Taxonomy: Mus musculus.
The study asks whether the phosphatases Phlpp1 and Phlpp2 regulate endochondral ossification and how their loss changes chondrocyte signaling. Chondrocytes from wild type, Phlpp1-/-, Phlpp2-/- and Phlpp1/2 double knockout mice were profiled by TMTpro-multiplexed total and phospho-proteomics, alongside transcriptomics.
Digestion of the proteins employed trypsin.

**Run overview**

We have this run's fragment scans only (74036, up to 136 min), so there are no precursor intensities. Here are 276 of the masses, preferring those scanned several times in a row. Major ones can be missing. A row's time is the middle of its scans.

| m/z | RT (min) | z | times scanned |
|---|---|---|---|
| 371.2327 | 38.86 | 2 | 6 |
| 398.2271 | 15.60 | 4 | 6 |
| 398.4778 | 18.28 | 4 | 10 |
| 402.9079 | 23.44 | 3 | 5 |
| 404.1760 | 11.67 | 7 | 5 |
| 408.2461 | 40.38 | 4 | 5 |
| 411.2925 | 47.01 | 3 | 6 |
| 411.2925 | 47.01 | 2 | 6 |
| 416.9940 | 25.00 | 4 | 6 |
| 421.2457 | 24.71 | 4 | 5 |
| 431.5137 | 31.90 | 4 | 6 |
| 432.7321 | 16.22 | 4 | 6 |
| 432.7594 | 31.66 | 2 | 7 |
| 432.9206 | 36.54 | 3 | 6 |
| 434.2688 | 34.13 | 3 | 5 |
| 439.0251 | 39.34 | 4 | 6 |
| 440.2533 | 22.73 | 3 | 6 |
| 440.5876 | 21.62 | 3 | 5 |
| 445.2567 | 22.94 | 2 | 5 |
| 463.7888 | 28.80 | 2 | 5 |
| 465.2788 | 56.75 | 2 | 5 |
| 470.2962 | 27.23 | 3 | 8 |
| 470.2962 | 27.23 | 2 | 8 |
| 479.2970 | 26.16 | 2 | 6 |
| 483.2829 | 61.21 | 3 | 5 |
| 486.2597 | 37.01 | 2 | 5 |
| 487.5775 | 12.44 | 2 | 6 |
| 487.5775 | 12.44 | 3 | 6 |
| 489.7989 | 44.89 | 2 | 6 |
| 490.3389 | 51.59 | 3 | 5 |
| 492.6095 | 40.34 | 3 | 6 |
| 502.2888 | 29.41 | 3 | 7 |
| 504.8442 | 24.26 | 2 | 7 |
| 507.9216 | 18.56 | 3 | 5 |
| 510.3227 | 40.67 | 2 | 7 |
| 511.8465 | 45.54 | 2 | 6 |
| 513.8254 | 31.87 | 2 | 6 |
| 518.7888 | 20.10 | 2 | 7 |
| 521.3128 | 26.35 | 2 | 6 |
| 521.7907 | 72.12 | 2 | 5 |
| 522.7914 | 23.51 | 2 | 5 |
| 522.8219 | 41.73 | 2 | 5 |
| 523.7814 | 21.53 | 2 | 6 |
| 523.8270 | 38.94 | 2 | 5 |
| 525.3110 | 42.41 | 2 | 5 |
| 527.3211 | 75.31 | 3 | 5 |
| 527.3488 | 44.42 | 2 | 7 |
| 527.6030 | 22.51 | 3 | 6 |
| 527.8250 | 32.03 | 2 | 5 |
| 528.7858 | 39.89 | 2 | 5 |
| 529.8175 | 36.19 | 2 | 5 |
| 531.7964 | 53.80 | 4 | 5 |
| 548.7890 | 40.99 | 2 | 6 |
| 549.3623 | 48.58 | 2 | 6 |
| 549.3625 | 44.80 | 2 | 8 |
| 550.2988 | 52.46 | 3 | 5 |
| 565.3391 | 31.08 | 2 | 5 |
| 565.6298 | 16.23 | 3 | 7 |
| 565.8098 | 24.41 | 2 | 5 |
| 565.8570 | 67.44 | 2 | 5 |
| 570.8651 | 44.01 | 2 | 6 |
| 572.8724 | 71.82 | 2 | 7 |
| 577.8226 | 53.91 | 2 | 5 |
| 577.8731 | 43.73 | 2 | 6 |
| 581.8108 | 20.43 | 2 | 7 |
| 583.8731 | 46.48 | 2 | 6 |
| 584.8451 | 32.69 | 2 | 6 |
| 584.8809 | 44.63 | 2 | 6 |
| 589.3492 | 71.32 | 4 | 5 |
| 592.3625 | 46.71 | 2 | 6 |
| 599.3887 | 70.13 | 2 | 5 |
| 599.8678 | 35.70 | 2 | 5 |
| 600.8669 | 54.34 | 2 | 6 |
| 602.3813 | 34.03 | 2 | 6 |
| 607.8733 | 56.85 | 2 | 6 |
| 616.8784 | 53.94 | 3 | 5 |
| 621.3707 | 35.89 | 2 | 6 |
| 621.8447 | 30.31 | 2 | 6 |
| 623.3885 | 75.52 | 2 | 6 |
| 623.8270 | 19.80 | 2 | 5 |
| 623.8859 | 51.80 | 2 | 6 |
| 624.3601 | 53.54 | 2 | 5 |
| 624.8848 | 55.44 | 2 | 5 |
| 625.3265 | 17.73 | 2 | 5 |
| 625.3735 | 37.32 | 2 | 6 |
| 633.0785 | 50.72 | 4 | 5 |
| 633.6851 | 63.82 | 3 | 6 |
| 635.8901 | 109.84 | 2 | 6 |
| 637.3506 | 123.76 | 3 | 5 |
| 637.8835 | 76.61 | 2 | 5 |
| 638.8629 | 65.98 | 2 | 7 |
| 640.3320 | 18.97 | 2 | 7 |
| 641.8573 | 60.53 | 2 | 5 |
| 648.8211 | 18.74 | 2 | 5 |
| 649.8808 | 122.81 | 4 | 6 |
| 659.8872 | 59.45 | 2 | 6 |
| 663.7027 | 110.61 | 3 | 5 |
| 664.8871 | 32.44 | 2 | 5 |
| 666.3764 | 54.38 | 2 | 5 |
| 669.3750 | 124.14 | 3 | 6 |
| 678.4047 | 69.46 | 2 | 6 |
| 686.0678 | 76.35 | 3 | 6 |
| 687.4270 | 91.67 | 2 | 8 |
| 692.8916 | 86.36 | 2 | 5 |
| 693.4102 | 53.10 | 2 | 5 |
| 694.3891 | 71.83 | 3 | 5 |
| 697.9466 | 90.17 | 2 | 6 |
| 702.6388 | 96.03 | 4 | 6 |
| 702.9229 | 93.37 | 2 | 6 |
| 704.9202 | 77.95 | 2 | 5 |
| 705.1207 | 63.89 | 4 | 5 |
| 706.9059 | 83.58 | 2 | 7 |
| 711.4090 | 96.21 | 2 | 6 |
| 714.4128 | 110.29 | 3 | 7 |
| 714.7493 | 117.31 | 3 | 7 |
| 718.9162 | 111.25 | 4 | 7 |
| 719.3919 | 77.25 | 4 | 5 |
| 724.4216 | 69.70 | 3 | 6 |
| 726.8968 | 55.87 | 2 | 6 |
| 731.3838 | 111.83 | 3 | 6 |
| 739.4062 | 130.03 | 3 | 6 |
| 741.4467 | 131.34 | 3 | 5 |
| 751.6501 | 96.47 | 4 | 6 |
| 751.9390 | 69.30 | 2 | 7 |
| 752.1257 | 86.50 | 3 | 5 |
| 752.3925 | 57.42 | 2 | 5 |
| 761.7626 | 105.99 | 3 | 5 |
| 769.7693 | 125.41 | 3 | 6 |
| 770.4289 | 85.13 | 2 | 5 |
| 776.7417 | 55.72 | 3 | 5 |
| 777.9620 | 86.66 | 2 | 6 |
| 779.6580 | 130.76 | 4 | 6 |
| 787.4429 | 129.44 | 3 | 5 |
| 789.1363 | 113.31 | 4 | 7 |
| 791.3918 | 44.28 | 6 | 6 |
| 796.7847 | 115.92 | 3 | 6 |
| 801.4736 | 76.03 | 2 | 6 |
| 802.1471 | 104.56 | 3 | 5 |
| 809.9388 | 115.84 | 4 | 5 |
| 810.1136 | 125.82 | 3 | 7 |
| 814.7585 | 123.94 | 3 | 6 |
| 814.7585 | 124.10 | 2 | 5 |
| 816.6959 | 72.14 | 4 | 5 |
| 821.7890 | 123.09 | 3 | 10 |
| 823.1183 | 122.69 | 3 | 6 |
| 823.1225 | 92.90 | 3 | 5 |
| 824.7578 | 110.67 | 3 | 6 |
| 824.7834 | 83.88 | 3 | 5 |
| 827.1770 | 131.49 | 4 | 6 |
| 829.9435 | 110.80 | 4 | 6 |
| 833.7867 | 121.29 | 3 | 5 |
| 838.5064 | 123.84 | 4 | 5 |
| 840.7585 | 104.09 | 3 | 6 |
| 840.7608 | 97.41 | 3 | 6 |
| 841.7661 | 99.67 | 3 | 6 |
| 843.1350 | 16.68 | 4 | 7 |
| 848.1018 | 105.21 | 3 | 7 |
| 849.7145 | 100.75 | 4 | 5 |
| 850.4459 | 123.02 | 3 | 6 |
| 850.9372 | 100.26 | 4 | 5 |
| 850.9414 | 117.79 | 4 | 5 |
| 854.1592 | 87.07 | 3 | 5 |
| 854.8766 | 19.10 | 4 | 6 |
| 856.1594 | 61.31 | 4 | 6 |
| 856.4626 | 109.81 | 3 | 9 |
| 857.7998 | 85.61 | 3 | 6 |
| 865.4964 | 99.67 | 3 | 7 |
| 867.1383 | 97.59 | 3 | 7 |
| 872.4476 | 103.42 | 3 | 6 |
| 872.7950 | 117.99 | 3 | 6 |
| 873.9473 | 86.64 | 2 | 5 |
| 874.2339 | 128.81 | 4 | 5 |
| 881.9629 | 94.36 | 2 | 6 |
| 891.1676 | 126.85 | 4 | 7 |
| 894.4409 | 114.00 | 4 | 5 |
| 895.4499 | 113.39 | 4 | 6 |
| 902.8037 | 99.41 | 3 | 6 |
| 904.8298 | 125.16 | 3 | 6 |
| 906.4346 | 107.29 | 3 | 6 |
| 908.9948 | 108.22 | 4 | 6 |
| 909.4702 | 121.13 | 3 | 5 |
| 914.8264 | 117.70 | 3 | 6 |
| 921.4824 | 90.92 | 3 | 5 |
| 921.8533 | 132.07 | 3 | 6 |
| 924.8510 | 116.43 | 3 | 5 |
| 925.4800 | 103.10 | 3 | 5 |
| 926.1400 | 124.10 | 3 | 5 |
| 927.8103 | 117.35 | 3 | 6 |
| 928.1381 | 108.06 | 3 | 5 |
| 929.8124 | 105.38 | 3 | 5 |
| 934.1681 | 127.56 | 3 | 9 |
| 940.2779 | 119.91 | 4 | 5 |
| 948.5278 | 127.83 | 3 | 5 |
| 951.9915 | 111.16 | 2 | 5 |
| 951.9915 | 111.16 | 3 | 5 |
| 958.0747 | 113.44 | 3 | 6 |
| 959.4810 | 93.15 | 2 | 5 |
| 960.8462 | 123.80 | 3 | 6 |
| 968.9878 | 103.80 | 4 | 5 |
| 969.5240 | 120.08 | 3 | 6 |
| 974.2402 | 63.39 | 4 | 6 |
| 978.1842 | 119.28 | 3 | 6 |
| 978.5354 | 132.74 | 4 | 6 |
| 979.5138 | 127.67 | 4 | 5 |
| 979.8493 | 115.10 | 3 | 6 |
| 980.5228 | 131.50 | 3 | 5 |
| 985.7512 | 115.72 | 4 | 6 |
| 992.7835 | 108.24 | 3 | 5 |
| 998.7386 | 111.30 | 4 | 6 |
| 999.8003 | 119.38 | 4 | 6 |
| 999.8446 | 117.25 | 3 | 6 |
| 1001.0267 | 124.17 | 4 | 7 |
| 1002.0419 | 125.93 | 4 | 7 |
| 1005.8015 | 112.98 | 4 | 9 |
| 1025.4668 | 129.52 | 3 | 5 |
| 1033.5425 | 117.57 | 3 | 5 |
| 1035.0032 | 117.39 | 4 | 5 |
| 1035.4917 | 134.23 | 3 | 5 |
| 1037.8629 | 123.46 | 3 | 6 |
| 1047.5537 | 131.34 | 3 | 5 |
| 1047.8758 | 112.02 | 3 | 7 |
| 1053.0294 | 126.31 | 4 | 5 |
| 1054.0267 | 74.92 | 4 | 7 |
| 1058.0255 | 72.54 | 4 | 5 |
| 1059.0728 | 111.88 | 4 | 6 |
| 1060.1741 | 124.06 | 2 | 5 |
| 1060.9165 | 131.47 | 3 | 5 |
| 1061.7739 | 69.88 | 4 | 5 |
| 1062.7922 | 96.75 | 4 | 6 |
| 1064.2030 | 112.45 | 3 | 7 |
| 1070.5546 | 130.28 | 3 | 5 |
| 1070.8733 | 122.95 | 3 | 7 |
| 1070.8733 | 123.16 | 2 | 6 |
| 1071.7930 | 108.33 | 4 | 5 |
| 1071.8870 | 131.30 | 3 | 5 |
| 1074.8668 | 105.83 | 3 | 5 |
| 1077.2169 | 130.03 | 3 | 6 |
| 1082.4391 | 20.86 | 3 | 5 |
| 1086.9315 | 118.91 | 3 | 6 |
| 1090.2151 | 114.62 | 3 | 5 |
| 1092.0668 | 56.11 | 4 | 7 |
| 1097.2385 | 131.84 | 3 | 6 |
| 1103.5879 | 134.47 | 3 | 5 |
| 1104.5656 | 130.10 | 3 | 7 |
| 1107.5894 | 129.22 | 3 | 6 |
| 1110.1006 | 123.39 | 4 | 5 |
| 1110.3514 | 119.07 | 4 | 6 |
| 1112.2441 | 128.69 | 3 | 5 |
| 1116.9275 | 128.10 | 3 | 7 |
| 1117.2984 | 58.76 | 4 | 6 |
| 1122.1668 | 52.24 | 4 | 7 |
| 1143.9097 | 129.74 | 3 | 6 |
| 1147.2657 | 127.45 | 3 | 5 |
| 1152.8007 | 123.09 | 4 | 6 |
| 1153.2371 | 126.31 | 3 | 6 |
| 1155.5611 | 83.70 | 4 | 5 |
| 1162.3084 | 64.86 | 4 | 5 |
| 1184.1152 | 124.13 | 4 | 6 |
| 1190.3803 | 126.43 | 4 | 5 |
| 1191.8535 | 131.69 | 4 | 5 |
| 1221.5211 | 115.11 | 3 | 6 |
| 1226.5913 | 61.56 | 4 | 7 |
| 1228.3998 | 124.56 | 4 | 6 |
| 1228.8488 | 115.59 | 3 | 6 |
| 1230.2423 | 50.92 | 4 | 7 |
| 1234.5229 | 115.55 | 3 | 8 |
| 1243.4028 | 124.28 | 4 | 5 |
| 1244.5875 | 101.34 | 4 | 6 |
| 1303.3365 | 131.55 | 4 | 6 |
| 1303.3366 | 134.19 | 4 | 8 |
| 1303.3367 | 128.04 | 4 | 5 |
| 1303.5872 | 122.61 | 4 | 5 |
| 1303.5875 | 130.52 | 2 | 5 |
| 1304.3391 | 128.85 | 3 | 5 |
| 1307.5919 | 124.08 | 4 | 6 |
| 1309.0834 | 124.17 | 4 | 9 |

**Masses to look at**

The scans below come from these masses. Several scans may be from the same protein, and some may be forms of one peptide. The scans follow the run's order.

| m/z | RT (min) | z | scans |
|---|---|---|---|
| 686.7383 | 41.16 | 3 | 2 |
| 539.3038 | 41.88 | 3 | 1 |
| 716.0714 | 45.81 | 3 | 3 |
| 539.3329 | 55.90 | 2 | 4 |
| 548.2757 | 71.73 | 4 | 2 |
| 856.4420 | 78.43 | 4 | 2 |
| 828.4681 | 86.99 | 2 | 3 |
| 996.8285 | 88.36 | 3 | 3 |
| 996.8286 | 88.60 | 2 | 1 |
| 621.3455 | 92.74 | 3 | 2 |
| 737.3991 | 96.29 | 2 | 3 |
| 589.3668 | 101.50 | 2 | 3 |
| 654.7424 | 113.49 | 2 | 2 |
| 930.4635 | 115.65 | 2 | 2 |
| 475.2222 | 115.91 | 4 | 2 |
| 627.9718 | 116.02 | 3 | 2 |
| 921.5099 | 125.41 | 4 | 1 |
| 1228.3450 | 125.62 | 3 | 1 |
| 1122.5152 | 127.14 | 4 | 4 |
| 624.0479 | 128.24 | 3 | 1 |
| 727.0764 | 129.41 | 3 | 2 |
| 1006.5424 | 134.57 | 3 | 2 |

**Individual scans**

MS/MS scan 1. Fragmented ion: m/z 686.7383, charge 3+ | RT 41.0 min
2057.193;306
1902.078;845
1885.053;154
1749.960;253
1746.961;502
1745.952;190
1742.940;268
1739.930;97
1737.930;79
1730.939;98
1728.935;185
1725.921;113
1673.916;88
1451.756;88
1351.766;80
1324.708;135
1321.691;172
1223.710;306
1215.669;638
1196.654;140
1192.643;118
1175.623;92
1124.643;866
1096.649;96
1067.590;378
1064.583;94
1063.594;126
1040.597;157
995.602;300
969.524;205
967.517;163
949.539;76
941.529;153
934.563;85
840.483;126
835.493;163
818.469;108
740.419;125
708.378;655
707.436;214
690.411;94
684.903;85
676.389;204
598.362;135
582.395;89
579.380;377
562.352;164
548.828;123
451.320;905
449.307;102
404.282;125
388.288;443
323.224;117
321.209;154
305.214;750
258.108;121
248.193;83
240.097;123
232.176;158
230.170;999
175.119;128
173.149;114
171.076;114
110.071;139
ID: [TMTpro]-K[TMTpro]EEEVQQQK[TMTpro], probability 99%
Source protein: FAS-associated factor 2 (Faf2, Q3TDN2)
Annotated peaks: 451.320 is y1, 579.380 is y2, 707.436 is y3, 835.493 is y4, 934.563 is y5, 1192.643 is y7, 1321.691 is y8, 995.602 is b3, 1124.643 is b4, 1223.710 is b5, 1351.766 is b6, 676.389 is b6++, 740.419 is b7++, 562.352 is y2-NH3, 690.411 is y3-NH3, 818.469 is y4-NH3, 1175.623 is y7-NH3, 1096.649 is a4, 305.214 is whole tag

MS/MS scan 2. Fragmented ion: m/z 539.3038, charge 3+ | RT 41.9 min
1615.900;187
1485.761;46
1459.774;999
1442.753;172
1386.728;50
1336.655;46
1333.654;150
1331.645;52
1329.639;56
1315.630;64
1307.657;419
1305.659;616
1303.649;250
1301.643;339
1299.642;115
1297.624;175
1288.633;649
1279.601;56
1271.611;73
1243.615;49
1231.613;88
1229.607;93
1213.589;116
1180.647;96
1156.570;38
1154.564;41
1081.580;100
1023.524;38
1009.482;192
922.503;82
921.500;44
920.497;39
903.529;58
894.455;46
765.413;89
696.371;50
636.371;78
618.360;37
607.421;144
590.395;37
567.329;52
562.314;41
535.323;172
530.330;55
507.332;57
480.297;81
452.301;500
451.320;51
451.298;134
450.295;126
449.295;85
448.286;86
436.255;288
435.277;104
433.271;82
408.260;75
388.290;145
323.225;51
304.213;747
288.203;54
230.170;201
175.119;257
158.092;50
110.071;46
ID: [TMTpro]-MVTEEDK[TMTpro]R, probability 99%
Source protein: Eukaryotic initiation factor 4A-I (Eif4a1, P60843)
Annotated peaks: 175.119 is y1, 607.421 is y2, 304.213 is y2++, 1081.580 is y6, 1180.647 is y7, 436.255 is b1, 535.323 is b2, 636.371 is b3, 765.413 is b4, 894.455 is b5, 1009.482 is b6, 158.092 is y1-NH3, 590.395 is y2-NH3, 618.360 is b3-H2O, 408.260 is a1, 507.332 is a2, 1615.900 is prec

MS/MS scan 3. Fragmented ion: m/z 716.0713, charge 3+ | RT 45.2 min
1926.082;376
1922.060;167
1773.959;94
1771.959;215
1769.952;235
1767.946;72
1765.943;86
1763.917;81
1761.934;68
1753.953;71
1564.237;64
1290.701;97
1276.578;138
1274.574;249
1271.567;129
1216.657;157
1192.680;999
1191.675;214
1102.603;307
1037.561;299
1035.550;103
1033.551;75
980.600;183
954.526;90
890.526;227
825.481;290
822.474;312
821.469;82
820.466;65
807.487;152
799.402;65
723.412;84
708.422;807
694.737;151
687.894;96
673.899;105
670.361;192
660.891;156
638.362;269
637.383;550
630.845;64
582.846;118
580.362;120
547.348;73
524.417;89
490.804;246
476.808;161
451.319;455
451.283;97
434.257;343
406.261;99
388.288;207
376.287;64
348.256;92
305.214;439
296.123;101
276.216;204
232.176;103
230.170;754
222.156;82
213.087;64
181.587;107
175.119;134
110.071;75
ID: [TMTpro]-EK[TMTpro]NPDM[Oxidation]VAGEK[TMTpro], probability 99%
Source protein: Eukaryotic translation initiation factor 2 subunit 2 (Eif2s2, Q99L45)
Annotated peaks: 451.319 is y1, 580.362 is y2, 637.383 is y3, 708.422 is y4, 807.487 is y5, 954.526 is y6, 434.257 is b1, 980.600 is b3, 490.804 is b3++, 1192.680 is b5, 670.361 is b6++, 890.526 is y6-CH4SO, 1102.603 is y8-CH4SO, 406.261 is a1, 694.737 is prec-CH4SO+++, 305.214 is whole tag

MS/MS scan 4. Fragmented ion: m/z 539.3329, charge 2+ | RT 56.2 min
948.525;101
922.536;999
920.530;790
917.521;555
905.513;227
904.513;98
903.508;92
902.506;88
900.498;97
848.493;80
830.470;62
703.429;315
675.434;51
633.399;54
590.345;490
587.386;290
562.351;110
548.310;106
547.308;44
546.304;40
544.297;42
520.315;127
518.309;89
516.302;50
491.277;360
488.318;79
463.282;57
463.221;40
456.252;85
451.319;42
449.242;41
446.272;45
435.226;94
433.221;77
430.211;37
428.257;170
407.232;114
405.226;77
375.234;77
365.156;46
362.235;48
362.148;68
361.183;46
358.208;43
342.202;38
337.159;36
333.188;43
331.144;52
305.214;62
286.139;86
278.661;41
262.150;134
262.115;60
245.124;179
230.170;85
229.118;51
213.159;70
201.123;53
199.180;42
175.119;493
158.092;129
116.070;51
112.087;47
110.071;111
ID: [TMTpro]-GEVLISR, probability 90%; or [TMTpro]-GEVLLSR, probability 5%
I/L variants: identical fragment masses.
Source protein: AP-2 complex subunit mu (Ap2m1, P84091) (or a close relative)
Annotated peaks for the first candidate: 175.119 is y1, 262.150 is y2, 375.234 is y3, 488.318 is y4, 587.386 is y5, 362.235 is b1, 491.277 is b2, 590.345 is b3, 703.429 is b4, 158.092 is y1-NH3, 245.124 is y2-NH3, 358.208 is y3-NH3, 463.282 is a2, 562.351 is a3, 675.434 is a4, 342.202 is int. EVL, 112.087 is imm. R-NH3, 305.214 is whole tag

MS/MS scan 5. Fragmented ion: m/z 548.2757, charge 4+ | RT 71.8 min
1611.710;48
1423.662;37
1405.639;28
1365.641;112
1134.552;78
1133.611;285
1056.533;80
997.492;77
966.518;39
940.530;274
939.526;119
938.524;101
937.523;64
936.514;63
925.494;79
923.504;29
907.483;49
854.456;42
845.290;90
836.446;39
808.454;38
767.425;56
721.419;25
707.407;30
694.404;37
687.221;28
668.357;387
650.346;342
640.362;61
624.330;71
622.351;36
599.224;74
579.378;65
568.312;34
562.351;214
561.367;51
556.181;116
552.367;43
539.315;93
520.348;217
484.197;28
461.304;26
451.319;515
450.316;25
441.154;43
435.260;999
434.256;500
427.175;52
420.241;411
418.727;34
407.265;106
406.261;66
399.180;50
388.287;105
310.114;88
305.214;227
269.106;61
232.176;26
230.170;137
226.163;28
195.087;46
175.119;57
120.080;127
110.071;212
ID: [TMTpro]-DFTVSAMHGDMDQK[TMTpro], probability 99%
Source protein: Eukaryotic initiation factor 4A-I (Eif4a1, P60843)
Annotated peaks: 451.319 is y1, 226.163 is y1++, 579.378 is y2, 694.404 is y3, 997.492 is y6, 1134.552 is y7, 1423.662 is y10, 420.241 is b1, 668.357 is b3, 767.425 is b4, 854.456 is b5, 925.494 is b6, 1056.533 is b7, 1365.641 is b10, 1611.710 is b12, 561.367 is y2-H2O, 562.351 is y2-NH3, 1405.639 is y10-H2O, 650.346 is b3-H2O, 836.446 is b5-H2O, 907.483 is b6-H2O, 539.315 is a2, 640.362 is a3, 195.087 is int. HG, 269.106 is int. MH, 310.114 is int. HGD, 427.175 is int. SAMH, 441.154 is int. MHGD, 110.071 is imm. H, 120.080 is imm. F, 305.214 is whole tag

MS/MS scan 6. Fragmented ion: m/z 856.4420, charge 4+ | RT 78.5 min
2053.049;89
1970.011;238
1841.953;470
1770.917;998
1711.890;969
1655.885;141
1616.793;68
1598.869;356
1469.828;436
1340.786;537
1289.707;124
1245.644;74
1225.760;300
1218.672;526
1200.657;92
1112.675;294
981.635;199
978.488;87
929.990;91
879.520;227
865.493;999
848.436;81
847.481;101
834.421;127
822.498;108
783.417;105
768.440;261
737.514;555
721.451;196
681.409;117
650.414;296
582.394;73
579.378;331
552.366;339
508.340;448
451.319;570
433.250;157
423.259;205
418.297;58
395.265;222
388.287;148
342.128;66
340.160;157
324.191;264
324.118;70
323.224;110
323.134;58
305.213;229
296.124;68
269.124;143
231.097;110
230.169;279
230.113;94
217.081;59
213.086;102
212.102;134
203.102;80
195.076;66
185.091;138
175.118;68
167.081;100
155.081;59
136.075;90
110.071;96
ID: [TMTpro]-K[TMTpro]PFMLDEEGDAQTEETQPSETK[TMTpro], probability 99%
Source protein: Eukaryotic translation initiation factor 2 subunit 2 (Eif2s2, Q99L45)
Annotated peaks: 451.319 is y1, 552.366 is y2, 681.409 is y3, 768.440 is y4, 865.493 is y5, 433.250 is y5++, 737.514 is b1, 981.635 is b3, 1112.675 is b4, 1225.760 is b5, 1340.786 is b6, 1469.828 is b7, 1598.869 is b8, 1655.885 is b9, 1770.917 is b10, 1841.953 is b11, 1970.011 is b12, 847.481 is y5-H2O, 2053.049 is b13-H2O, 167.081 is int. PS-H2O, 185.091 is int. PS, 203.102 is int. TE-CO, 212.102 is int. QT-H2O, 213.086 is int. TE-H2O, 217.081 is int. SE, 230.113 is int. QT, 231.097 is int. TE, 305.213 is whole tag

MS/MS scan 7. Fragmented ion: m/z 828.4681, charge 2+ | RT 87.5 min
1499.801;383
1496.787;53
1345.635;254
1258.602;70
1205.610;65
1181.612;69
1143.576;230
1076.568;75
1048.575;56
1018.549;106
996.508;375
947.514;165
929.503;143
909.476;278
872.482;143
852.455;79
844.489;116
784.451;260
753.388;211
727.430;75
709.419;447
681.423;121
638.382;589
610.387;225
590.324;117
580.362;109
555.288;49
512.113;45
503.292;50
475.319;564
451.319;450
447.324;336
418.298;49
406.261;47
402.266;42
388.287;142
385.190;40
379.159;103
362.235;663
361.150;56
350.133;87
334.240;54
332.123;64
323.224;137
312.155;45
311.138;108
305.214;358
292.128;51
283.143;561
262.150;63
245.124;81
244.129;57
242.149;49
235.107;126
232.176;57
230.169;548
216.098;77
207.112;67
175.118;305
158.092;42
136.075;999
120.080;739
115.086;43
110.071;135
ID: [TMTpro]-GIYAYGFEK[TMTpro], probability 99%
Source protein: Eukaryotic initiation factor 4A-I (Eif4a1, P60843) (or a close relative)
Annotated peaks: 451.319 is y1, 580.362 is y2, 727.430 is y3, 784.451 is y4, 947.514 is y5, 1018.549 is y6, 1181.612 is y7, 362.235 is b1, 475.319 is b2, 638.382 is b3, 709.419 is b4, 872.482 is b5, 929.503 is b6, 1076.568 is b7, 1205.610 is b8, 334.240 is a1, 447.324 is a2, 610.387 is a3, 681.423 is a4, 844.489 is a5, 1048.575 is a7, 207.112 is int. YA-CO, 235.107 is int. YA, 292.128 is int. AYG, 120.080 is imm. F, 136.075 is imm. Y, 305.214 is whole tag

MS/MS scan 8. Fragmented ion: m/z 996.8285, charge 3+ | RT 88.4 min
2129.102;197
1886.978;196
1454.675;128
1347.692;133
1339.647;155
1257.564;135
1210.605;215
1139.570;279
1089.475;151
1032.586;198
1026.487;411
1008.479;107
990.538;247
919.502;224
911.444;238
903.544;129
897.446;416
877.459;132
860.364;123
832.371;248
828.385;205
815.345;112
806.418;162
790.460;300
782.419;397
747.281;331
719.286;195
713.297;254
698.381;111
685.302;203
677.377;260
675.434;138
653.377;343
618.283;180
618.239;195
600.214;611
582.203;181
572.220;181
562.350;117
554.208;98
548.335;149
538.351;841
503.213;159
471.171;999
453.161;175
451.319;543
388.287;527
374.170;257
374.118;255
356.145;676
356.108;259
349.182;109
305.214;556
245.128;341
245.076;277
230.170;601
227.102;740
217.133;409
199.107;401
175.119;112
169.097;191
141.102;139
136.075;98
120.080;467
ID: FPEEDEILEK[TMTpro]DEALEDEDSK[TMTpro], probability 99%
Source protein: Eukaryotic translation initiation factor 2 subunit 2 (Eif2s2, Q99L45)
Annotated peaks: 451.319 is y1, 538.351 is y2, 653.377 is y3, 782.419 is y4, 897.446 is y5, 1026.487 is y6, 1139.570 is y7, 1210.605 is y8, 1339.647 is y9, 1454.675 is y10, 1886.978 is y11, 2129.102 is y13, 245.128 is b2, 374.170 is b3, 503.213 is b4, 618.239 is b5, 747.281 is b6, 860.364 is b7, 1008.479 is y6-H2O, 217.133 is a2, 719.286 is a6, 832.371 is a7, 356.108 is int. EED-H2O, 356.145 is int. PEE, 374.118 is int. EED, 471.171 is int. PEED, 600.214 is int. PEEDE, 675.434 is int. LEK[TMTpro], 677.377 is int. EK[TMTpro]D, 713.297 is int. PEEDEI, 790.460 is int. LEK[TMTpro]D, 806.418 is int. EK[TMTpro]DE, 120.080 is imm. F, 305.214 is whole tag

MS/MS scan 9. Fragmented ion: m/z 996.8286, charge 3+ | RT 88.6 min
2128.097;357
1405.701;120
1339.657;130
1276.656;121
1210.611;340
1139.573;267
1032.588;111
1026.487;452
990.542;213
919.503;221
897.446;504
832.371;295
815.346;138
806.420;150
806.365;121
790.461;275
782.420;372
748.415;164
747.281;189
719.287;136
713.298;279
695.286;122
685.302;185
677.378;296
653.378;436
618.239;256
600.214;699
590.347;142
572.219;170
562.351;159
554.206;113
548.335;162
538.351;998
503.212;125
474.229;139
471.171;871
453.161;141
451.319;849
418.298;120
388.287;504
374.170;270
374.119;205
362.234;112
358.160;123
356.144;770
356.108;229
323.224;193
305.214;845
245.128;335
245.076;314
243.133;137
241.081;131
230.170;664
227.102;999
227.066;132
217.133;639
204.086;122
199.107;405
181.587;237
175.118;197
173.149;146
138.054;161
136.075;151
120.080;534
Same precursor as scan 8 and at about the same time. The peaks in common include that scan's y2, y3, y4, y5, y6, y7, y8 and y9.
ID: FPEEDEILEK[TMTpro]DEALEDEDSK[TMTpro], probability 99%
Source protein: Eukaryotic translation initiation factor 2 subunit 2 (Eif2s2, Q99L45)
Annotated peaks: 451.319 is y1, 538.351 is y2, 653.378 is y3, 782.420 is y4, 897.446 is y5, 1026.487 is y6, 1139.573 is y7, 1210.611 is y8, 1339.657 is y9, 245.128 is b2, 374.170 is b3, 503.212 is b4, 618.239 is b5, 747.281 is b6, 217.133 is a2, 719.287 is a6, 356.108 is int. EED-H2O, 356.144 is int. PEE, 358.160 is int. DEI, 374.119 is int. EED, 471.171 is int. PEED, 600.214 is int. PEEDE, 677.378 is int. EK[TMTpro]D, 713.298 is int. PEEDEI, 748.415 is int. K[TMTpro]DEA, 790.461 is int. LEK[TMTpro]D, 806.420 is int. EK[TMTpro]DE, 120.080 is imm. F, 305.214 is whole tag

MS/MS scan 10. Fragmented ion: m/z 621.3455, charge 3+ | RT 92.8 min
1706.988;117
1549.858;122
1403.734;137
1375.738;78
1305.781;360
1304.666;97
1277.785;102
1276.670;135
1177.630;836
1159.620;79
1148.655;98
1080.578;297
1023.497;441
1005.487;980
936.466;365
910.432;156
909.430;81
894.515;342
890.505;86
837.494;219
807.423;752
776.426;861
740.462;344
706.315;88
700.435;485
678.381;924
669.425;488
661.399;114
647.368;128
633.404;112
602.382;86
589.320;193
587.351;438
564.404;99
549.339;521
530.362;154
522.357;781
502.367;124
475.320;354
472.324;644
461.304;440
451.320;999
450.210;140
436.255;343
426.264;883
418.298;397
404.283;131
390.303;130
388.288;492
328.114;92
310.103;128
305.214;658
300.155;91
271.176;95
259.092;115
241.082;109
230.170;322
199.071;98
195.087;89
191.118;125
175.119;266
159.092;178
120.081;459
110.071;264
ID: [TMTpro]-MLEEESVAFAK[TMTpro], probability 99%
Source protein: Septin-10 (Septin10, Q8C650)
Annotated peaks: 451.320 is y1, 522.357 is y2, 669.425 is y3, 740.462 is y4, 436.255 is b1, 549.339 is b2, 678.381 is b3, 807.423 is b4, 936.466 is b5, 1023.497 is b6, 1005.487 is b6-H2O, 120.081 is imm. F, 305.214 is whole tag
Probably co-isolated: [TMTpro]-LGWDPK[TMTpro]PGEGHLDALLR [z=4] - 175.119 is y1, 472.324 is y4, 475.320 is b2, 587.351 is y5, 661.399 is b3, 700.435 is y6, 776.426 is b4, 837.494 is y7, 894.515 is y8, 1080.578 is y10, 1177.630 is y11, 1305.781 is b6, 1706.988 is y13

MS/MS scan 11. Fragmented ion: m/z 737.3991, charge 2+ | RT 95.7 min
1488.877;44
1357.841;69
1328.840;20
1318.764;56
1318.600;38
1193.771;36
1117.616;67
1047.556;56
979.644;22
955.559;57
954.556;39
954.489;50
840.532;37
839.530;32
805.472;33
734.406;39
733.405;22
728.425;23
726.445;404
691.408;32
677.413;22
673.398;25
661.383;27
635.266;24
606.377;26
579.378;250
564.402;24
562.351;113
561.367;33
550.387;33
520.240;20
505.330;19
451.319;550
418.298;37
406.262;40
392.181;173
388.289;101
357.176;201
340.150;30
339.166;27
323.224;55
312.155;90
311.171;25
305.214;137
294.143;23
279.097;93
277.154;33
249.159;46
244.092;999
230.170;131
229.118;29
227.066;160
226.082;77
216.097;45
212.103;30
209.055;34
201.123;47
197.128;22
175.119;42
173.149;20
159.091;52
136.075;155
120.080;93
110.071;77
ID: DQIYDIFQK[TMTpro], probability 99%
Source protein: Eukaryotic initiation factor 4A-I (Eif4a1, P60843)
Annotated peaks: 451.319 is y1, 579.378 is y2, 726.445 is y3, 839.530 is y4, 954.556 is y5, 1117.616 is y6, 244.092 is b2, 357.176 is b3, 520.240 is b4, 635.266 is b5, 561.367 is y2-H2O, 562.351 is y2-NH3, 226.082 is b2-H2O, 227.066 is b2-NH3, 339.166 is b3-H2O, 340.150 is b3-NH3, 216.097 is a2, 201.123 is int. DI-CO, 229.118 is int. DI, 249.159 is int. IY-CO, 277.154 is int. IY, 279.097 is int. YD, 392.181 is int. IYD, 120.080 is imm. F, 136.075 is imm. Y, 305.214 is whole tag

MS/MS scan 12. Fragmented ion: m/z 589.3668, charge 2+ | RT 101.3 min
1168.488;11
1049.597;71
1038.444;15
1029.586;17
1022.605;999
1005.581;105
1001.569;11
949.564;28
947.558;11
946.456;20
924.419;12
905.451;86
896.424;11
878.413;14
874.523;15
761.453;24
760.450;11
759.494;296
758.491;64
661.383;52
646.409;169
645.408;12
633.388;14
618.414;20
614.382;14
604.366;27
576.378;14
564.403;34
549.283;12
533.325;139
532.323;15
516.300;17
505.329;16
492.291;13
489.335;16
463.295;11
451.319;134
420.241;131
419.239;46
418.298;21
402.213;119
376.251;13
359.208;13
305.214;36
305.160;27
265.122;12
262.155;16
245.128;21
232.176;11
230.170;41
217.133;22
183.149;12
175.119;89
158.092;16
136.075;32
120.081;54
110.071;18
ID: [TMTpro]-DIILPFR, probability 99%
Source protein: AP-2 complex subunit mu (Ap2m1, P84091)
Annotated peaks: 175.119 is y1, 419.239 is y3, 532.323 is y4, 645.408 is y5, 758.491 is y6, 420.241 is b1, 533.325 is b2, 646.409 is b3, 759.494 is b4, 158.092 is y1-NH3, 305.160 is y2-NH3, 402.213 is y3-NH3, 505.329 is a2, 618.414 is a3, 120.081 is imm. F, 305.214 is whole tag

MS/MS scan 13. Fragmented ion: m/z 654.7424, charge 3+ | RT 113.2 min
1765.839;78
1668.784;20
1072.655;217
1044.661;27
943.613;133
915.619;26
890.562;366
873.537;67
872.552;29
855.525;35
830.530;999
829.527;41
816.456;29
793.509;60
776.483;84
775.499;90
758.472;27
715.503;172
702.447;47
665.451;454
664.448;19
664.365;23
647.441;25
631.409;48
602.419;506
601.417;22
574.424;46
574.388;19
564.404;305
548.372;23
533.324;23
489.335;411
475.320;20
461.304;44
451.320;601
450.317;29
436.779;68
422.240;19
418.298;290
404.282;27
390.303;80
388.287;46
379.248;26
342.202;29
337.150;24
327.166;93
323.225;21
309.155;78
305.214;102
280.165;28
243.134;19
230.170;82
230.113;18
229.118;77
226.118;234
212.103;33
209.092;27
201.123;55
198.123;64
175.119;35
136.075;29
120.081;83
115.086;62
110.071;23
ID: [TMTpro]-IAILDIEPQTLK[TMTpro], probability 99%
Source protein: 55 kDa erythrocyte membrane protein (Mpp1, P70290)
Annotated peaks: 451.320 is y1, 564.404 is y2, 665.451 is y3, 793.509 is y4, 890.562 is y5, 418.298 is b1, 489.335 is b2, 602.419 is b3, 715.503 is b4, 830.530 is b5, 943.613 is b6, 1072.655 is b7, 647.441 is y3-H2O, 775.499 is y4-H2O, 776.483 is y4-NH3, 872.552 is y5-H2O, 873.537 is y5-NH3, 436.779 is y5-H2O++, 390.303 is a1, 574.424 is a3, 915.619 is a6, 1044.661 is a7, 198.123 is int. PQ-CO, 201.123 is int. LD-CO, 212.103 is int. QT-H2O, 226.118 is int. PQ, 229.118 is int. LD, 230.113 is int. QT, 243.134 is int. IE, 309.155 is int. PQT-H2O, 327.166 is int. PQT, 342.202 is int. ILD, 305.214 is whole tag

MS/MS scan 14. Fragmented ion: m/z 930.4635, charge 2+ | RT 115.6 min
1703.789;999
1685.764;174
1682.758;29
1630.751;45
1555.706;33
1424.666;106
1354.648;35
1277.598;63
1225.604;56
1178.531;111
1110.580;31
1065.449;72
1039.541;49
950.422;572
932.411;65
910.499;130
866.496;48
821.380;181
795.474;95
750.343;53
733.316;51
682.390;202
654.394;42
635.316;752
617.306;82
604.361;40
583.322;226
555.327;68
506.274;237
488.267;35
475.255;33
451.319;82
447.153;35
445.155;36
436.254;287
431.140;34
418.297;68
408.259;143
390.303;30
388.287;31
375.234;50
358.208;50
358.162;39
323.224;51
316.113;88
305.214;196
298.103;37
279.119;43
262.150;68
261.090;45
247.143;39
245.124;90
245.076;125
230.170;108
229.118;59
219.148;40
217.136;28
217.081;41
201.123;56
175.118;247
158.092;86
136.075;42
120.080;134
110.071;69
ID: [TMTpro]-MFVLDEADEMLSR, probability 99%
Source protein: Eukaryotic initiation factor 4A-I (Eif4a1, P60843) (or a close relative)
Annotated peaks: 175.118 is y1, 262.150 is y2, 375.234 is y3, 506.274 is y4, 635.316 is y5, 750.343 is y6, 821.380 is y7, 950.422 is y8, 1065.449 is y9, 1178.531 is y10, 1277.598 is y11, 1424.666 is y12, 436.254 is b1, 583.322 is b2, 682.390 is b3, 795.474 is b4, 910.499 is b5, 1039.541 is b6, 1110.580 is b7, 1225.604 is b8, 1354.648 is b9, 158.092 is y1-NH3, 245.124 is y2-NH3, 358.208 is y3-NH3, 488.267 is y4-H2O, 617.306 is y5-H2O, 733.316 is y6-NH3, 932.411 is y8-H2O, 408.259 is a1, 555.327 is a2, 654.394 is a3, 201.123 is int. LS, 217.081 is int. DE-CO, 219.148 is int. FV-CO, 229.118 is int. LD, 245.076 is int. DE, 247.143 is int. FV, 261.090 is int. EM, 298.103 is int. DEA-H2O, 316.113 is int. DEA, 358.162 is int. LDE, 431.140 is int. DEAD, 445.155 is int. EADE, 447.153 is int. ADEM, 475.255 is int. FVLD, 120.080 is imm. F, 305.214 is whole tag

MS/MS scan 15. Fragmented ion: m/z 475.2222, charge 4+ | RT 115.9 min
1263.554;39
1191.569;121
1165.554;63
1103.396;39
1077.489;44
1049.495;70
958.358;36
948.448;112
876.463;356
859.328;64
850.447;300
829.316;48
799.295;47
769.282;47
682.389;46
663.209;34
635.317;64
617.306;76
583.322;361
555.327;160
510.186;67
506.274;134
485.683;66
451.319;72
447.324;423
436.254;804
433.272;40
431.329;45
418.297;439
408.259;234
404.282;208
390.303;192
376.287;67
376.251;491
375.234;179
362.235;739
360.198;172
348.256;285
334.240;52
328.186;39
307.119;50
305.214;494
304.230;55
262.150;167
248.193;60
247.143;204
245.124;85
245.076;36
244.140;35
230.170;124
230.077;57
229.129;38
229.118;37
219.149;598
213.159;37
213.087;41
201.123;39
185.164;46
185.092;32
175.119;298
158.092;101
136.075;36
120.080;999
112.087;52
Against scan 14, the neutral mass is about 37.95 Da heavier. The peaks in common include scan 14's b1, b2, b3, y1, y2, y3, y4 and y5. Shifted by that mass: scan 14's b5 to 948.448, b6 to 1077.489, b8 to 1263.554, y9 to 1103.396.
ID: [TMTpro]-MFVLDEADEMLSR and a calcium ion in place of two protons (+37.947 Da), position not fixed by the fragments, probability 90%
Source protein: Eukaryotic initiation factor 4A-I (Eif4a1, P60843) (or a close relative)
Annotated peaks: 175.119 is y1, 262.150 is y2, 375.234 is y3, 506.274 is y4, 635.317 is y5, 1103.396 is y9, 436.254 is b1, 583.322 is b2, 682.389 is b3, 948.448 is b5, 1077.489 is b6, 1263.554 is b8, 158.092 is y1-NH3, 244.140 is y2-H2O, 245.124 is y2-NH3, 617.306 is y5-H2O, 408.259 is a1, 555.327 is a2, 1049.495 is a6, 112.087 is imm. R-NH3, 120.080 is imm. F, 305.214 is whole tag

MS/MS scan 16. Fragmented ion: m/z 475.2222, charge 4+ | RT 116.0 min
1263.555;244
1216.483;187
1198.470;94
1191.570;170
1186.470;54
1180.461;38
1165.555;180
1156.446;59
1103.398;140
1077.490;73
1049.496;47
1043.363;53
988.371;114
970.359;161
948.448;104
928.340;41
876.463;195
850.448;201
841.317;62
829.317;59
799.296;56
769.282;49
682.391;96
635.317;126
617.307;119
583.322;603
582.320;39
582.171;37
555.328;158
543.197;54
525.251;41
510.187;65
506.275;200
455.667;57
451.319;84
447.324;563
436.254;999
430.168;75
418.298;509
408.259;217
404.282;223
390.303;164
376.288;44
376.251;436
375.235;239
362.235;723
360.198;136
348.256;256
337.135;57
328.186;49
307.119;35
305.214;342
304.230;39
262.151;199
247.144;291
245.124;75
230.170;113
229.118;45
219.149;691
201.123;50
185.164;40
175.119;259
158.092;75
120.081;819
The same precursor as scan 15 and at about the same time. A modification may sit on another residue here, which would move the fragments between the two sites. Shared peaks include that scan's b6, b8, y1, y2, y3, y4, y5 and y9.
ID: [TMTpro]-MFVLDEADEMLSR plus a calcium ion in place of two protons (+37.947 Da), site not determined, probability 90%
Source protein: Eukaryotic initiation factor 4A-I (Eif4a1, P60843) (or a close relative)
Annotated peaks: 175.119 is y1, 262.151 is y2, 375.235 is y3, 506.275 is y4, 635.317 is y5, 988.371 is y8, 1103.398 is y9, 1216.483 is y10, 436.254 is b1, 583.322 is b2, 682.391 is b3, 1077.490 is b6, 1263.555 is b8, 158.092 is y1-NH3, 245.124 is y2-NH3, 617.307 is y5-H2O, 970.359 is y8-H2O, 543.197 is y9-H2O++, 1198.470 is y10-H2O, 408.259 is a1, 555.328 is a2, 1049.496 is a6, 201.123 is int. LS, 219.149 is int. FV-CO, 229.118 is int. LD, 247.144 is int. FV, 328.186 is int. VLD, 120.081 is imm. F, 305.214 is whole tag

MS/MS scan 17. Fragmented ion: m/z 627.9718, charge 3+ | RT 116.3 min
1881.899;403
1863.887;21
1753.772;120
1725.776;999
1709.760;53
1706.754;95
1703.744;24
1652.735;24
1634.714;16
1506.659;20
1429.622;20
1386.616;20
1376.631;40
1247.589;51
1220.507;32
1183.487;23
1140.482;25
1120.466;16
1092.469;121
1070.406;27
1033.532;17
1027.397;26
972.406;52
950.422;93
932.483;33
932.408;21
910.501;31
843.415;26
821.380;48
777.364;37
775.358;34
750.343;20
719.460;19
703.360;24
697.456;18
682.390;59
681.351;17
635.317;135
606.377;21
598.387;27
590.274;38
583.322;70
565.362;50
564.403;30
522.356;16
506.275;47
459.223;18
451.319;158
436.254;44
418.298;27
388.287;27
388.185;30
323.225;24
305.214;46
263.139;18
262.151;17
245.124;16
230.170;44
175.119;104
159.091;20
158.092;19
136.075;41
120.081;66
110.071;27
Against scan 14, this peptide measures about 21.98 Da heavier. The peaks in common include that scan's b3, y1, y2, y4, y5, y6, y7 and y8. Moved by the same mass: scan 14's b5 to 932.483, b8 to 1247.589, b9 to 1376.631.
ID: [TMTpro]-MFVLDEADEMLSR with a sodium ion in place of a proton (+21.982 Da) (unlocalised), probability 90%
Source protein: Eukaryotic initiation factor 4A-I (Eif4a1, P60843) (or a close relative)
Annotated peaks: 175.119 is y1, 262.151 is y2, 506.275 is y4, 635.317 is y5, 750.343 is y6, 821.380 is y7, 950.422 is y8, 436.254 is b1, 583.322 is b2, 682.390 is b3, 932.483 is b5, 1247.589 is b8, 1376.631 is b9, 158.092 is y1-NH3, 245.124 is y2-NH3, 932.408 is y8-H2O, 1070.406 is y9-NH3, 1183.487 is y10-NH3, 1429.622 is y12-NH3, 1881.899 is prec, 120.081 is imm. F, 305.214 is whole tag

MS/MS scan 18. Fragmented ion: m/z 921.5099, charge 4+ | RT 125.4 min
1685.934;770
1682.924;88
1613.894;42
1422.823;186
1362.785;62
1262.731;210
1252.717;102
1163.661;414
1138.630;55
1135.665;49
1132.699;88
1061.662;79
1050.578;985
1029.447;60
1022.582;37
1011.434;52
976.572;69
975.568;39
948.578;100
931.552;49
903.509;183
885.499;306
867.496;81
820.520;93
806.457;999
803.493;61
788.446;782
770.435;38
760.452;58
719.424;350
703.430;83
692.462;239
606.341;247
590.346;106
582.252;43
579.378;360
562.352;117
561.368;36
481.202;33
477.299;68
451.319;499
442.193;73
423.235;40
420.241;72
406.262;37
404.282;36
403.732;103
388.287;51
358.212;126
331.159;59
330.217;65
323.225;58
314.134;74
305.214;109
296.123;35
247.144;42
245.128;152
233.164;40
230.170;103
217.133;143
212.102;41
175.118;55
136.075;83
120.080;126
ID: [TMTpro]-TAELSPFIVFIAPTDQGTQTEALQQLQK[TMTpro], probability 99%
Source protein: 55 kDa erythrocyte membrane protein (Mpp1, P70290)
Annotated peaks: 451.319 is y1, 579.378 is y2, 692.462 is y3, 820.520 is y4, 948.578 is y5, 1061.662 is y6, 1132.699 is y7, 1362.785 is y9, 406.262 is b1, 477.299 is b2, 606.341 is b3, 719.424 is b4, 806.457 is b5, 903.509 is b6, 1050.578 is b7, 1163.661 is b8, 1262.731 is b9, 561.368 is y2-H2O, 562.352 is y2-NH3, 803.493 is y4-NH3, 931.552 is y5-NH3, 788.446 is b5-H2O, 885.499 is b6-H2O, 1022.582 is a7, 1135.665 is a8, 217.133 is int. PF-CO, 245.128 is int. PF, 247.144 is int. VF, 296.123 is int. PTD-H2O, 314.134 is int. PTD, 331.159 is int. TQT, 358.212 is int. PFI, 442.193 is int. PTDQ, 120.080 is imm. F, 305.214 is whole tag

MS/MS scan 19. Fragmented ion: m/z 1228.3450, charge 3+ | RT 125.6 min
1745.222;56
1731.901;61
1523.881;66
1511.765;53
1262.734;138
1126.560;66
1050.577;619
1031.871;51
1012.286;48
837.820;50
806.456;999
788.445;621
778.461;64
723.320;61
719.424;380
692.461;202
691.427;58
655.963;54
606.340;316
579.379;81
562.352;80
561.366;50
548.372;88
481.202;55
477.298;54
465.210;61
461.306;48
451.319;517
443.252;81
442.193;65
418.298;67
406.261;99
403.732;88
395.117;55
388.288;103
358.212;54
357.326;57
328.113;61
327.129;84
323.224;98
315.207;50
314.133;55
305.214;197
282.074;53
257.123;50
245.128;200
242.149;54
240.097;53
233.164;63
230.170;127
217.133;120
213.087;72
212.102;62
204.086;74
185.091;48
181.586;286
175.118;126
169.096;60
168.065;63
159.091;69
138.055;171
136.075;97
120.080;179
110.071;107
The same neutral mass as scan 18, in a different charge state and at about the same time. Shared peaks include scan 18's b3, b4, b5, b7, b9, y1, y2 and y3.
ID: [TMTpro]-TAELSPFIVFIAPTDQGTQTEALQQLQK[TMTpro], probability 90%
Source protein: 55 kDa erythrocyte membrane protein (Mpp1, P70290)
Annotated peaks: 451.319 is y1, 579.379 is y2, 692.461 is y3, 406.261 is b1, 477.298 is b2, 606.340 is b3, 719.424 is b4, 806.456 is b5, 1050.577 is b7, 1262.734 is b9, 561.366 is y2-H2O, 562.352 is y2-NH3, 788.445 is b5-H2O, 691.427 is a4, 778.461 is a5, 169.096 is int. AP, 185.091 is int. SP, 217.133 is int. PF-CO, 242.149 is int. LQ, 245.128 is int. PF, 257.123 is int. QQ, 314.133 is int. PTD, 358.212 is int. PFI, 442.193 is int. PTDQ, 120.080 is imm. F, 305.214 is whole tag

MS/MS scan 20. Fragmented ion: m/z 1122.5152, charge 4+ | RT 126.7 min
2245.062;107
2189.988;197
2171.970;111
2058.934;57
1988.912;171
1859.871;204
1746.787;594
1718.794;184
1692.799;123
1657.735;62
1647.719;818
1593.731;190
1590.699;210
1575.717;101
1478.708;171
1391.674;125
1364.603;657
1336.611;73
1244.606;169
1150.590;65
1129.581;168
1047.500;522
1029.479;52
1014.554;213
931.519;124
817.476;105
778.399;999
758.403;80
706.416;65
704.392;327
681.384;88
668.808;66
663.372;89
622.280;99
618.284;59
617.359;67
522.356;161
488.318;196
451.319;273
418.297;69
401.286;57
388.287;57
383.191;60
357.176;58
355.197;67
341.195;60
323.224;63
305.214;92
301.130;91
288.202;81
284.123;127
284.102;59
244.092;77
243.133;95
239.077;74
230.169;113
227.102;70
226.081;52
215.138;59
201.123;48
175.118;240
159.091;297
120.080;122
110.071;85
ID: [TMTpro]-SRDNGPDGMEPEGVIESNWNEIVDSFDDM[Oxidation]NLSESLLR, probability 85%
Source protein: Eukaryotic initiation factor 4A-I (Eif4a1, P60843)
Annotated peaks: 175.118 is y1, 288.202 is y2, 401.286 is y3, 488.318 is y4, 617.359 is y5, 704.392 is y6, 817.476 is y7, 931.519 is y8, 1657.735 is y14, 663.372 is b3, 1014.554 is y9-CH4SO, 1129.581 is y10-CH4SO, 1244.606 is y11-CH4SO, 1391.674 is y12-CH4SO, 1478.708 is y13-CH4SO, 1593.731 is y14-CH4SO, 1692.799 is y15-CH4SO, 2171.970 is b18-NH3, 284.123 is int. PEG, 357.176 is int. NEI, 383.191 is int. PEGV, 120.080 is imm. F, 159.091 is imm. W, 305.214 is whole tag

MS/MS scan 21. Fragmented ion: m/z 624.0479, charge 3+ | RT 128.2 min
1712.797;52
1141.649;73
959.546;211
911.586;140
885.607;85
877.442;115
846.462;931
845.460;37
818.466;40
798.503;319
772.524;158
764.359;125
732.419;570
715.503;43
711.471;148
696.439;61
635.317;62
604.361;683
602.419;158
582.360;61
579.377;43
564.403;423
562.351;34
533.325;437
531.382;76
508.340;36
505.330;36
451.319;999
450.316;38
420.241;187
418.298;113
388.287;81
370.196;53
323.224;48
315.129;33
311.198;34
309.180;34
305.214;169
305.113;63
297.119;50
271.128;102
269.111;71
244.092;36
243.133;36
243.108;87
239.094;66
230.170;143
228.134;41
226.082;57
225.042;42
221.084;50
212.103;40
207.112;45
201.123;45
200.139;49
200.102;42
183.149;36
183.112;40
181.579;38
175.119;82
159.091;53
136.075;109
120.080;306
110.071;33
ID: [TMTpro]-DIAQNILSFLK[TMTpro], probability 99%
Source protein: Erythroid differentiation-related factor 1 (Edrf1, Q6GQV7)
Annotated peaks: 451.319 is y1, 564.403 is y2, 711.471 is y3, 798.503 is y4, 911.586 is y5, 420.241 is b1, 533.325 is b2, 604.361 is b3, 732.419 is b4, 846.462 is b5, 959.546 is b6, 1141.649 is b8-H2O, 505.330 is a2, 818.466 is a5, 183.112 is int. LS-H2O, 200.102 is int. AQ, 200.139 is int. NI-CO, 201.123 is int. LS, 228.134 is int. NI, 243.108 is int. QN, 120.080 is imm. F, 305.214 is whole tag

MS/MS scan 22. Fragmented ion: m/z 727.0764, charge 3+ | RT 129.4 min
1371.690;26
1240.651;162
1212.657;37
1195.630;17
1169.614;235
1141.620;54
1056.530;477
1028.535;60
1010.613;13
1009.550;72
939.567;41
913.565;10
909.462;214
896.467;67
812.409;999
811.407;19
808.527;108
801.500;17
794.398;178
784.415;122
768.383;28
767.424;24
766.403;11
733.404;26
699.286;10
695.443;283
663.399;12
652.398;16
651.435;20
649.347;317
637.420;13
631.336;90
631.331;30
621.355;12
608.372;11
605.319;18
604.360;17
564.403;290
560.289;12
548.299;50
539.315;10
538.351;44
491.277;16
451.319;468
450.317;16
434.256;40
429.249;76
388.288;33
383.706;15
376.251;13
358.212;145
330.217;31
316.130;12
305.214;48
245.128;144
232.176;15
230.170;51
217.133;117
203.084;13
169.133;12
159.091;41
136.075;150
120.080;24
ID: [TMTpro]-ENTYPFLAMIMLK[TMTpro], probability 99%
Source protein: FAS-associated factor 2 (Faf2, Q3TDN2)
Annotated peaks: 451.319 is y1, 564.403 is y2, 695.443 is y3, 808.527 is y4, 939.567 is y5, 1010.613 is y6, 434.256 is b1, 548.299 is b2, 649.347 is b3, 812.409 is b4, 909.462 is b5, 1056.530 is b6, 1169.614 is b7, 1240.651 is b8, 1371.690 is b9, 631.336 is b3-H2O, 794.398 is b4-H2O, 621.355 is a3, 784.415 is a4, 1028.535 is a6, 1141.620 is a7, 1212.657 is a8, 203.084 is int. AM, 217.133 is int. PF-CO, 245.128 is int. PF, 358.212 is int. PFL, 429.249 is int. PFLA, 560.289 is int. PFLAM, 120.080 is imm. F, 136.075 is imm. Y, 305.214 is whole tag

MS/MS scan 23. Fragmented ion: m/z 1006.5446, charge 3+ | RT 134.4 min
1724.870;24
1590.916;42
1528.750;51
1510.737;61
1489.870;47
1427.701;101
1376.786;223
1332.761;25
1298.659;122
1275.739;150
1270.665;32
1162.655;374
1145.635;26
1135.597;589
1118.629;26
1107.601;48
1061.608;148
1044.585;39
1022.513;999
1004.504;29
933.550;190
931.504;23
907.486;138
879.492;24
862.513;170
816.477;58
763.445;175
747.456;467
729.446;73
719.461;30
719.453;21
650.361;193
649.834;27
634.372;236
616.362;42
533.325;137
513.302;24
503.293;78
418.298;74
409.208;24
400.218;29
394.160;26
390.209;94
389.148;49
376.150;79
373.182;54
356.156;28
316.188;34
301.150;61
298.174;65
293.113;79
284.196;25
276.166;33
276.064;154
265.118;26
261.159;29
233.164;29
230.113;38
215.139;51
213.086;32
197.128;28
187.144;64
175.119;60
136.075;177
ID: [TMTpro]-LDTLC[Carbamidomethyl]DLYETLTITQAVIFINTR, probability 60%; or [TMTpro]-LDTLC[Carbamidomethyl]DLYETLTITQAVIFLNTR, probability 40%
I/L variants: identical fragment masses.
Source protein: Eukaryotic initiation factor 4A-I (Eif4a1, P60843) (or a close relative)
Annotated peaks for the first candidate: 175.119 is y1, 276.166 is y2, 390.209 is y3, 503.293 is y4, 650.361 is y5, 763.445 is y6, 862.513 is y7, 933.550 is y8, 1061.608 is y9, 1162.655 is y10, 1275.739 is y11, 1376.786 is y12, 1489.870 is y13, 1590.916 is y14, 418.298 is b1, 533.325 is b2, 634.372 is b3, 747.456 is b4, 907.486 is b5, 1022.513 is b6, 1135.597 is b7, 1298.659 is b8, 1427.701 is b9, 1528.750 is b10, 373.182 is y3-NH3, 1044.585 is y9-NH3, 1145.635 is y10-NH3, 616.362 is b3-H2O, 729.446 is b4-H2O, 1004.504 is b6-H2O, 1510.737 is b10-H2O, 1724.870 is b12-H2O, 719.461 is a4, 879.492 is a5, 1107.601 is a7, 1270.665 is a8, 187.144 is int. TL-CO, 197.128 is int. TL-H2O, 215.139 is int. TL, 230.113 is int. TQ, 233.164 is int. IF-CO, 261.159 is int. IF, 265.118 is int. YE-CO, 276.064 is int. C[Carbamidomethyl]D, 284.196 is int. AVI, 293.113 is int. YE, 298.174 is int. TLT-H2O, 301.150 is int. TQA, 316.188 is int. TLT, 376.150 is int. YET-H2O, 389.148 is int. LC[Carbamidomethyl]D, 394.160 is int. YET, 400.218 is int. TQAV, 136.075 is imm. Y

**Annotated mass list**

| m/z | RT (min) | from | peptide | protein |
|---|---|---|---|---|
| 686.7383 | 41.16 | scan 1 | [TMTpro]-K[TMTpro]EEEVQQQK[TMTpro] | Faf2 |
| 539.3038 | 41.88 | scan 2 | [TMTpro]-MVTEEDK[TMTpro]R | Eif4a1 |
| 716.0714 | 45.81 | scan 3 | [TMTpro]-EK[TMTpro]NPDM[Oxidation]VAGEK[TMTpro] | Eif2s2 |
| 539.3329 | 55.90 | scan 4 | [TMTpro]-GEVLISR | Ap2m1 (or a close relative) |
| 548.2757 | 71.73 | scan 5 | [TMTpro]-DFTVSAMHGDMDQK[TMTpro] | Eif4a1 |
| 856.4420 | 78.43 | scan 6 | [TMTpro]-K[TMTpro]PFMLDEEGDAQTEETQPSETK[TMTpro] | Eif2s2 |
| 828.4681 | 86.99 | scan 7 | [TMTpro]-GIYAYGFEK[TMTpro] | Eif4a1 (or a close relative) |
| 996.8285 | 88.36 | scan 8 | FPEEDEILEK[TMTpro]DEALEDEDSK[TMTpro] | Eif2s2 |
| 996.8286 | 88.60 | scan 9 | FPEEDEILEK[TMTpro]DEALEDEDSK[TMTpro] | Eif2s2 |
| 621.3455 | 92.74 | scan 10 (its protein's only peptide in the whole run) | [TMTpro]-MLEEESVAFAK[TMTpro] | Septin10 (rests on one peptide) |
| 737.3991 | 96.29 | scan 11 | DQIYDIFQK[TMTpro] | Eif4a1 |
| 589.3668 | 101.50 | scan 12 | [TMTpro]-DIILPFR | Ap2m1 |
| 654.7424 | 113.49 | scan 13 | [TMTpro]-IAILDIEPQTLK[TMTpro] | Mpp1 |
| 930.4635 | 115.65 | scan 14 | [TMTpro]-MFVLDEADEMLSR | Eif4a1 (or a close relative) |
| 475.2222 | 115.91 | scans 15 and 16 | [TMTpro]-MFVLDEADEMLSR plus a calcium ion in place of two protons (+37.947 Da), site not determined | Eif4a1 (or a close relative) |
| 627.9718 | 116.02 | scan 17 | [TMTpro]-MFVLDEADEMLSR + a sodium ion in place of a proton (+21.982 Da) (site open) | Eif4a1 (or a close relative) |
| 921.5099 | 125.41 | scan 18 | [TMTpro]-TAELSPFIVFIAPTDQGTQTEALQQLQK[TMTpro] | Mpp1 |
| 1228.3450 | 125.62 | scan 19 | [TMTpro]-TAELSPFIVFIAPTDQGTQTEALQQLQK[TMTpro] | Mpp1 |
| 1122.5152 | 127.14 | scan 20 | [TMTpro]-SRDNGPDGMEPEGVIESNWNEIVDSFDDM[Oxidation]NLSESLLR | Eif4a1 |
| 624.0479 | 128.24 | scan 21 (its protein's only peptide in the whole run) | [TMTpro]-DIAQNILSFLK[TMTpro] | Edrf1 (rests on one peptide) |
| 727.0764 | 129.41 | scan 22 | [TMTpro]-ENTYPFLAMIMLK[TMTpro] | Faf2 |
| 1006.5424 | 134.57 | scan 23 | [TMTpro]-LDTLC[Carbamidomethyl]DLYETLTITQAVIFINTR (I or L uncertain) | Eif4a1 (or a close relative) |

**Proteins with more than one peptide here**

- Scans 1 and 22: 2 peptides of FAS-associated factor 2 (Faf2, Q3TDN2). These scans cover residues 227-239 and 321-329 of its 445 residues.
- Scans 2, 5, 7, 11, 14, 15, 16, 17, 20 and 23: 7 peptides of Eukaryotic initiation factor 4A-I (Eif4a1, P60843). These scans cover residues 9-54, 178-190, 194-202, 260-282, 296-309 and 375-382 of its 406 residues. 3 of the peptides could also come from a close relative.
- Scans 3, 6, 8 and 9: 3 peptides of Eukaryotic translation initiation factor 2 subunit 2 (Eif2s2, Q99L45). These scans cover residues 21-42, 133-152 and 187-197 of its 331 residues.
- Scans 4 and 12: 2 peptides of AP-2 complex subunit mu (Ap2m1, P84091). These scans cover residues 12-18 and 282-288 of its 435 residues. 1 of the peptides could also come from a close relative.
- Scans 13, 18 and 19: 2 peptides of 55 kDa erythrocyte membrane protein (Mpp1, P70290). These scans cover residues 375-386 and 390-417 of its 466 residues.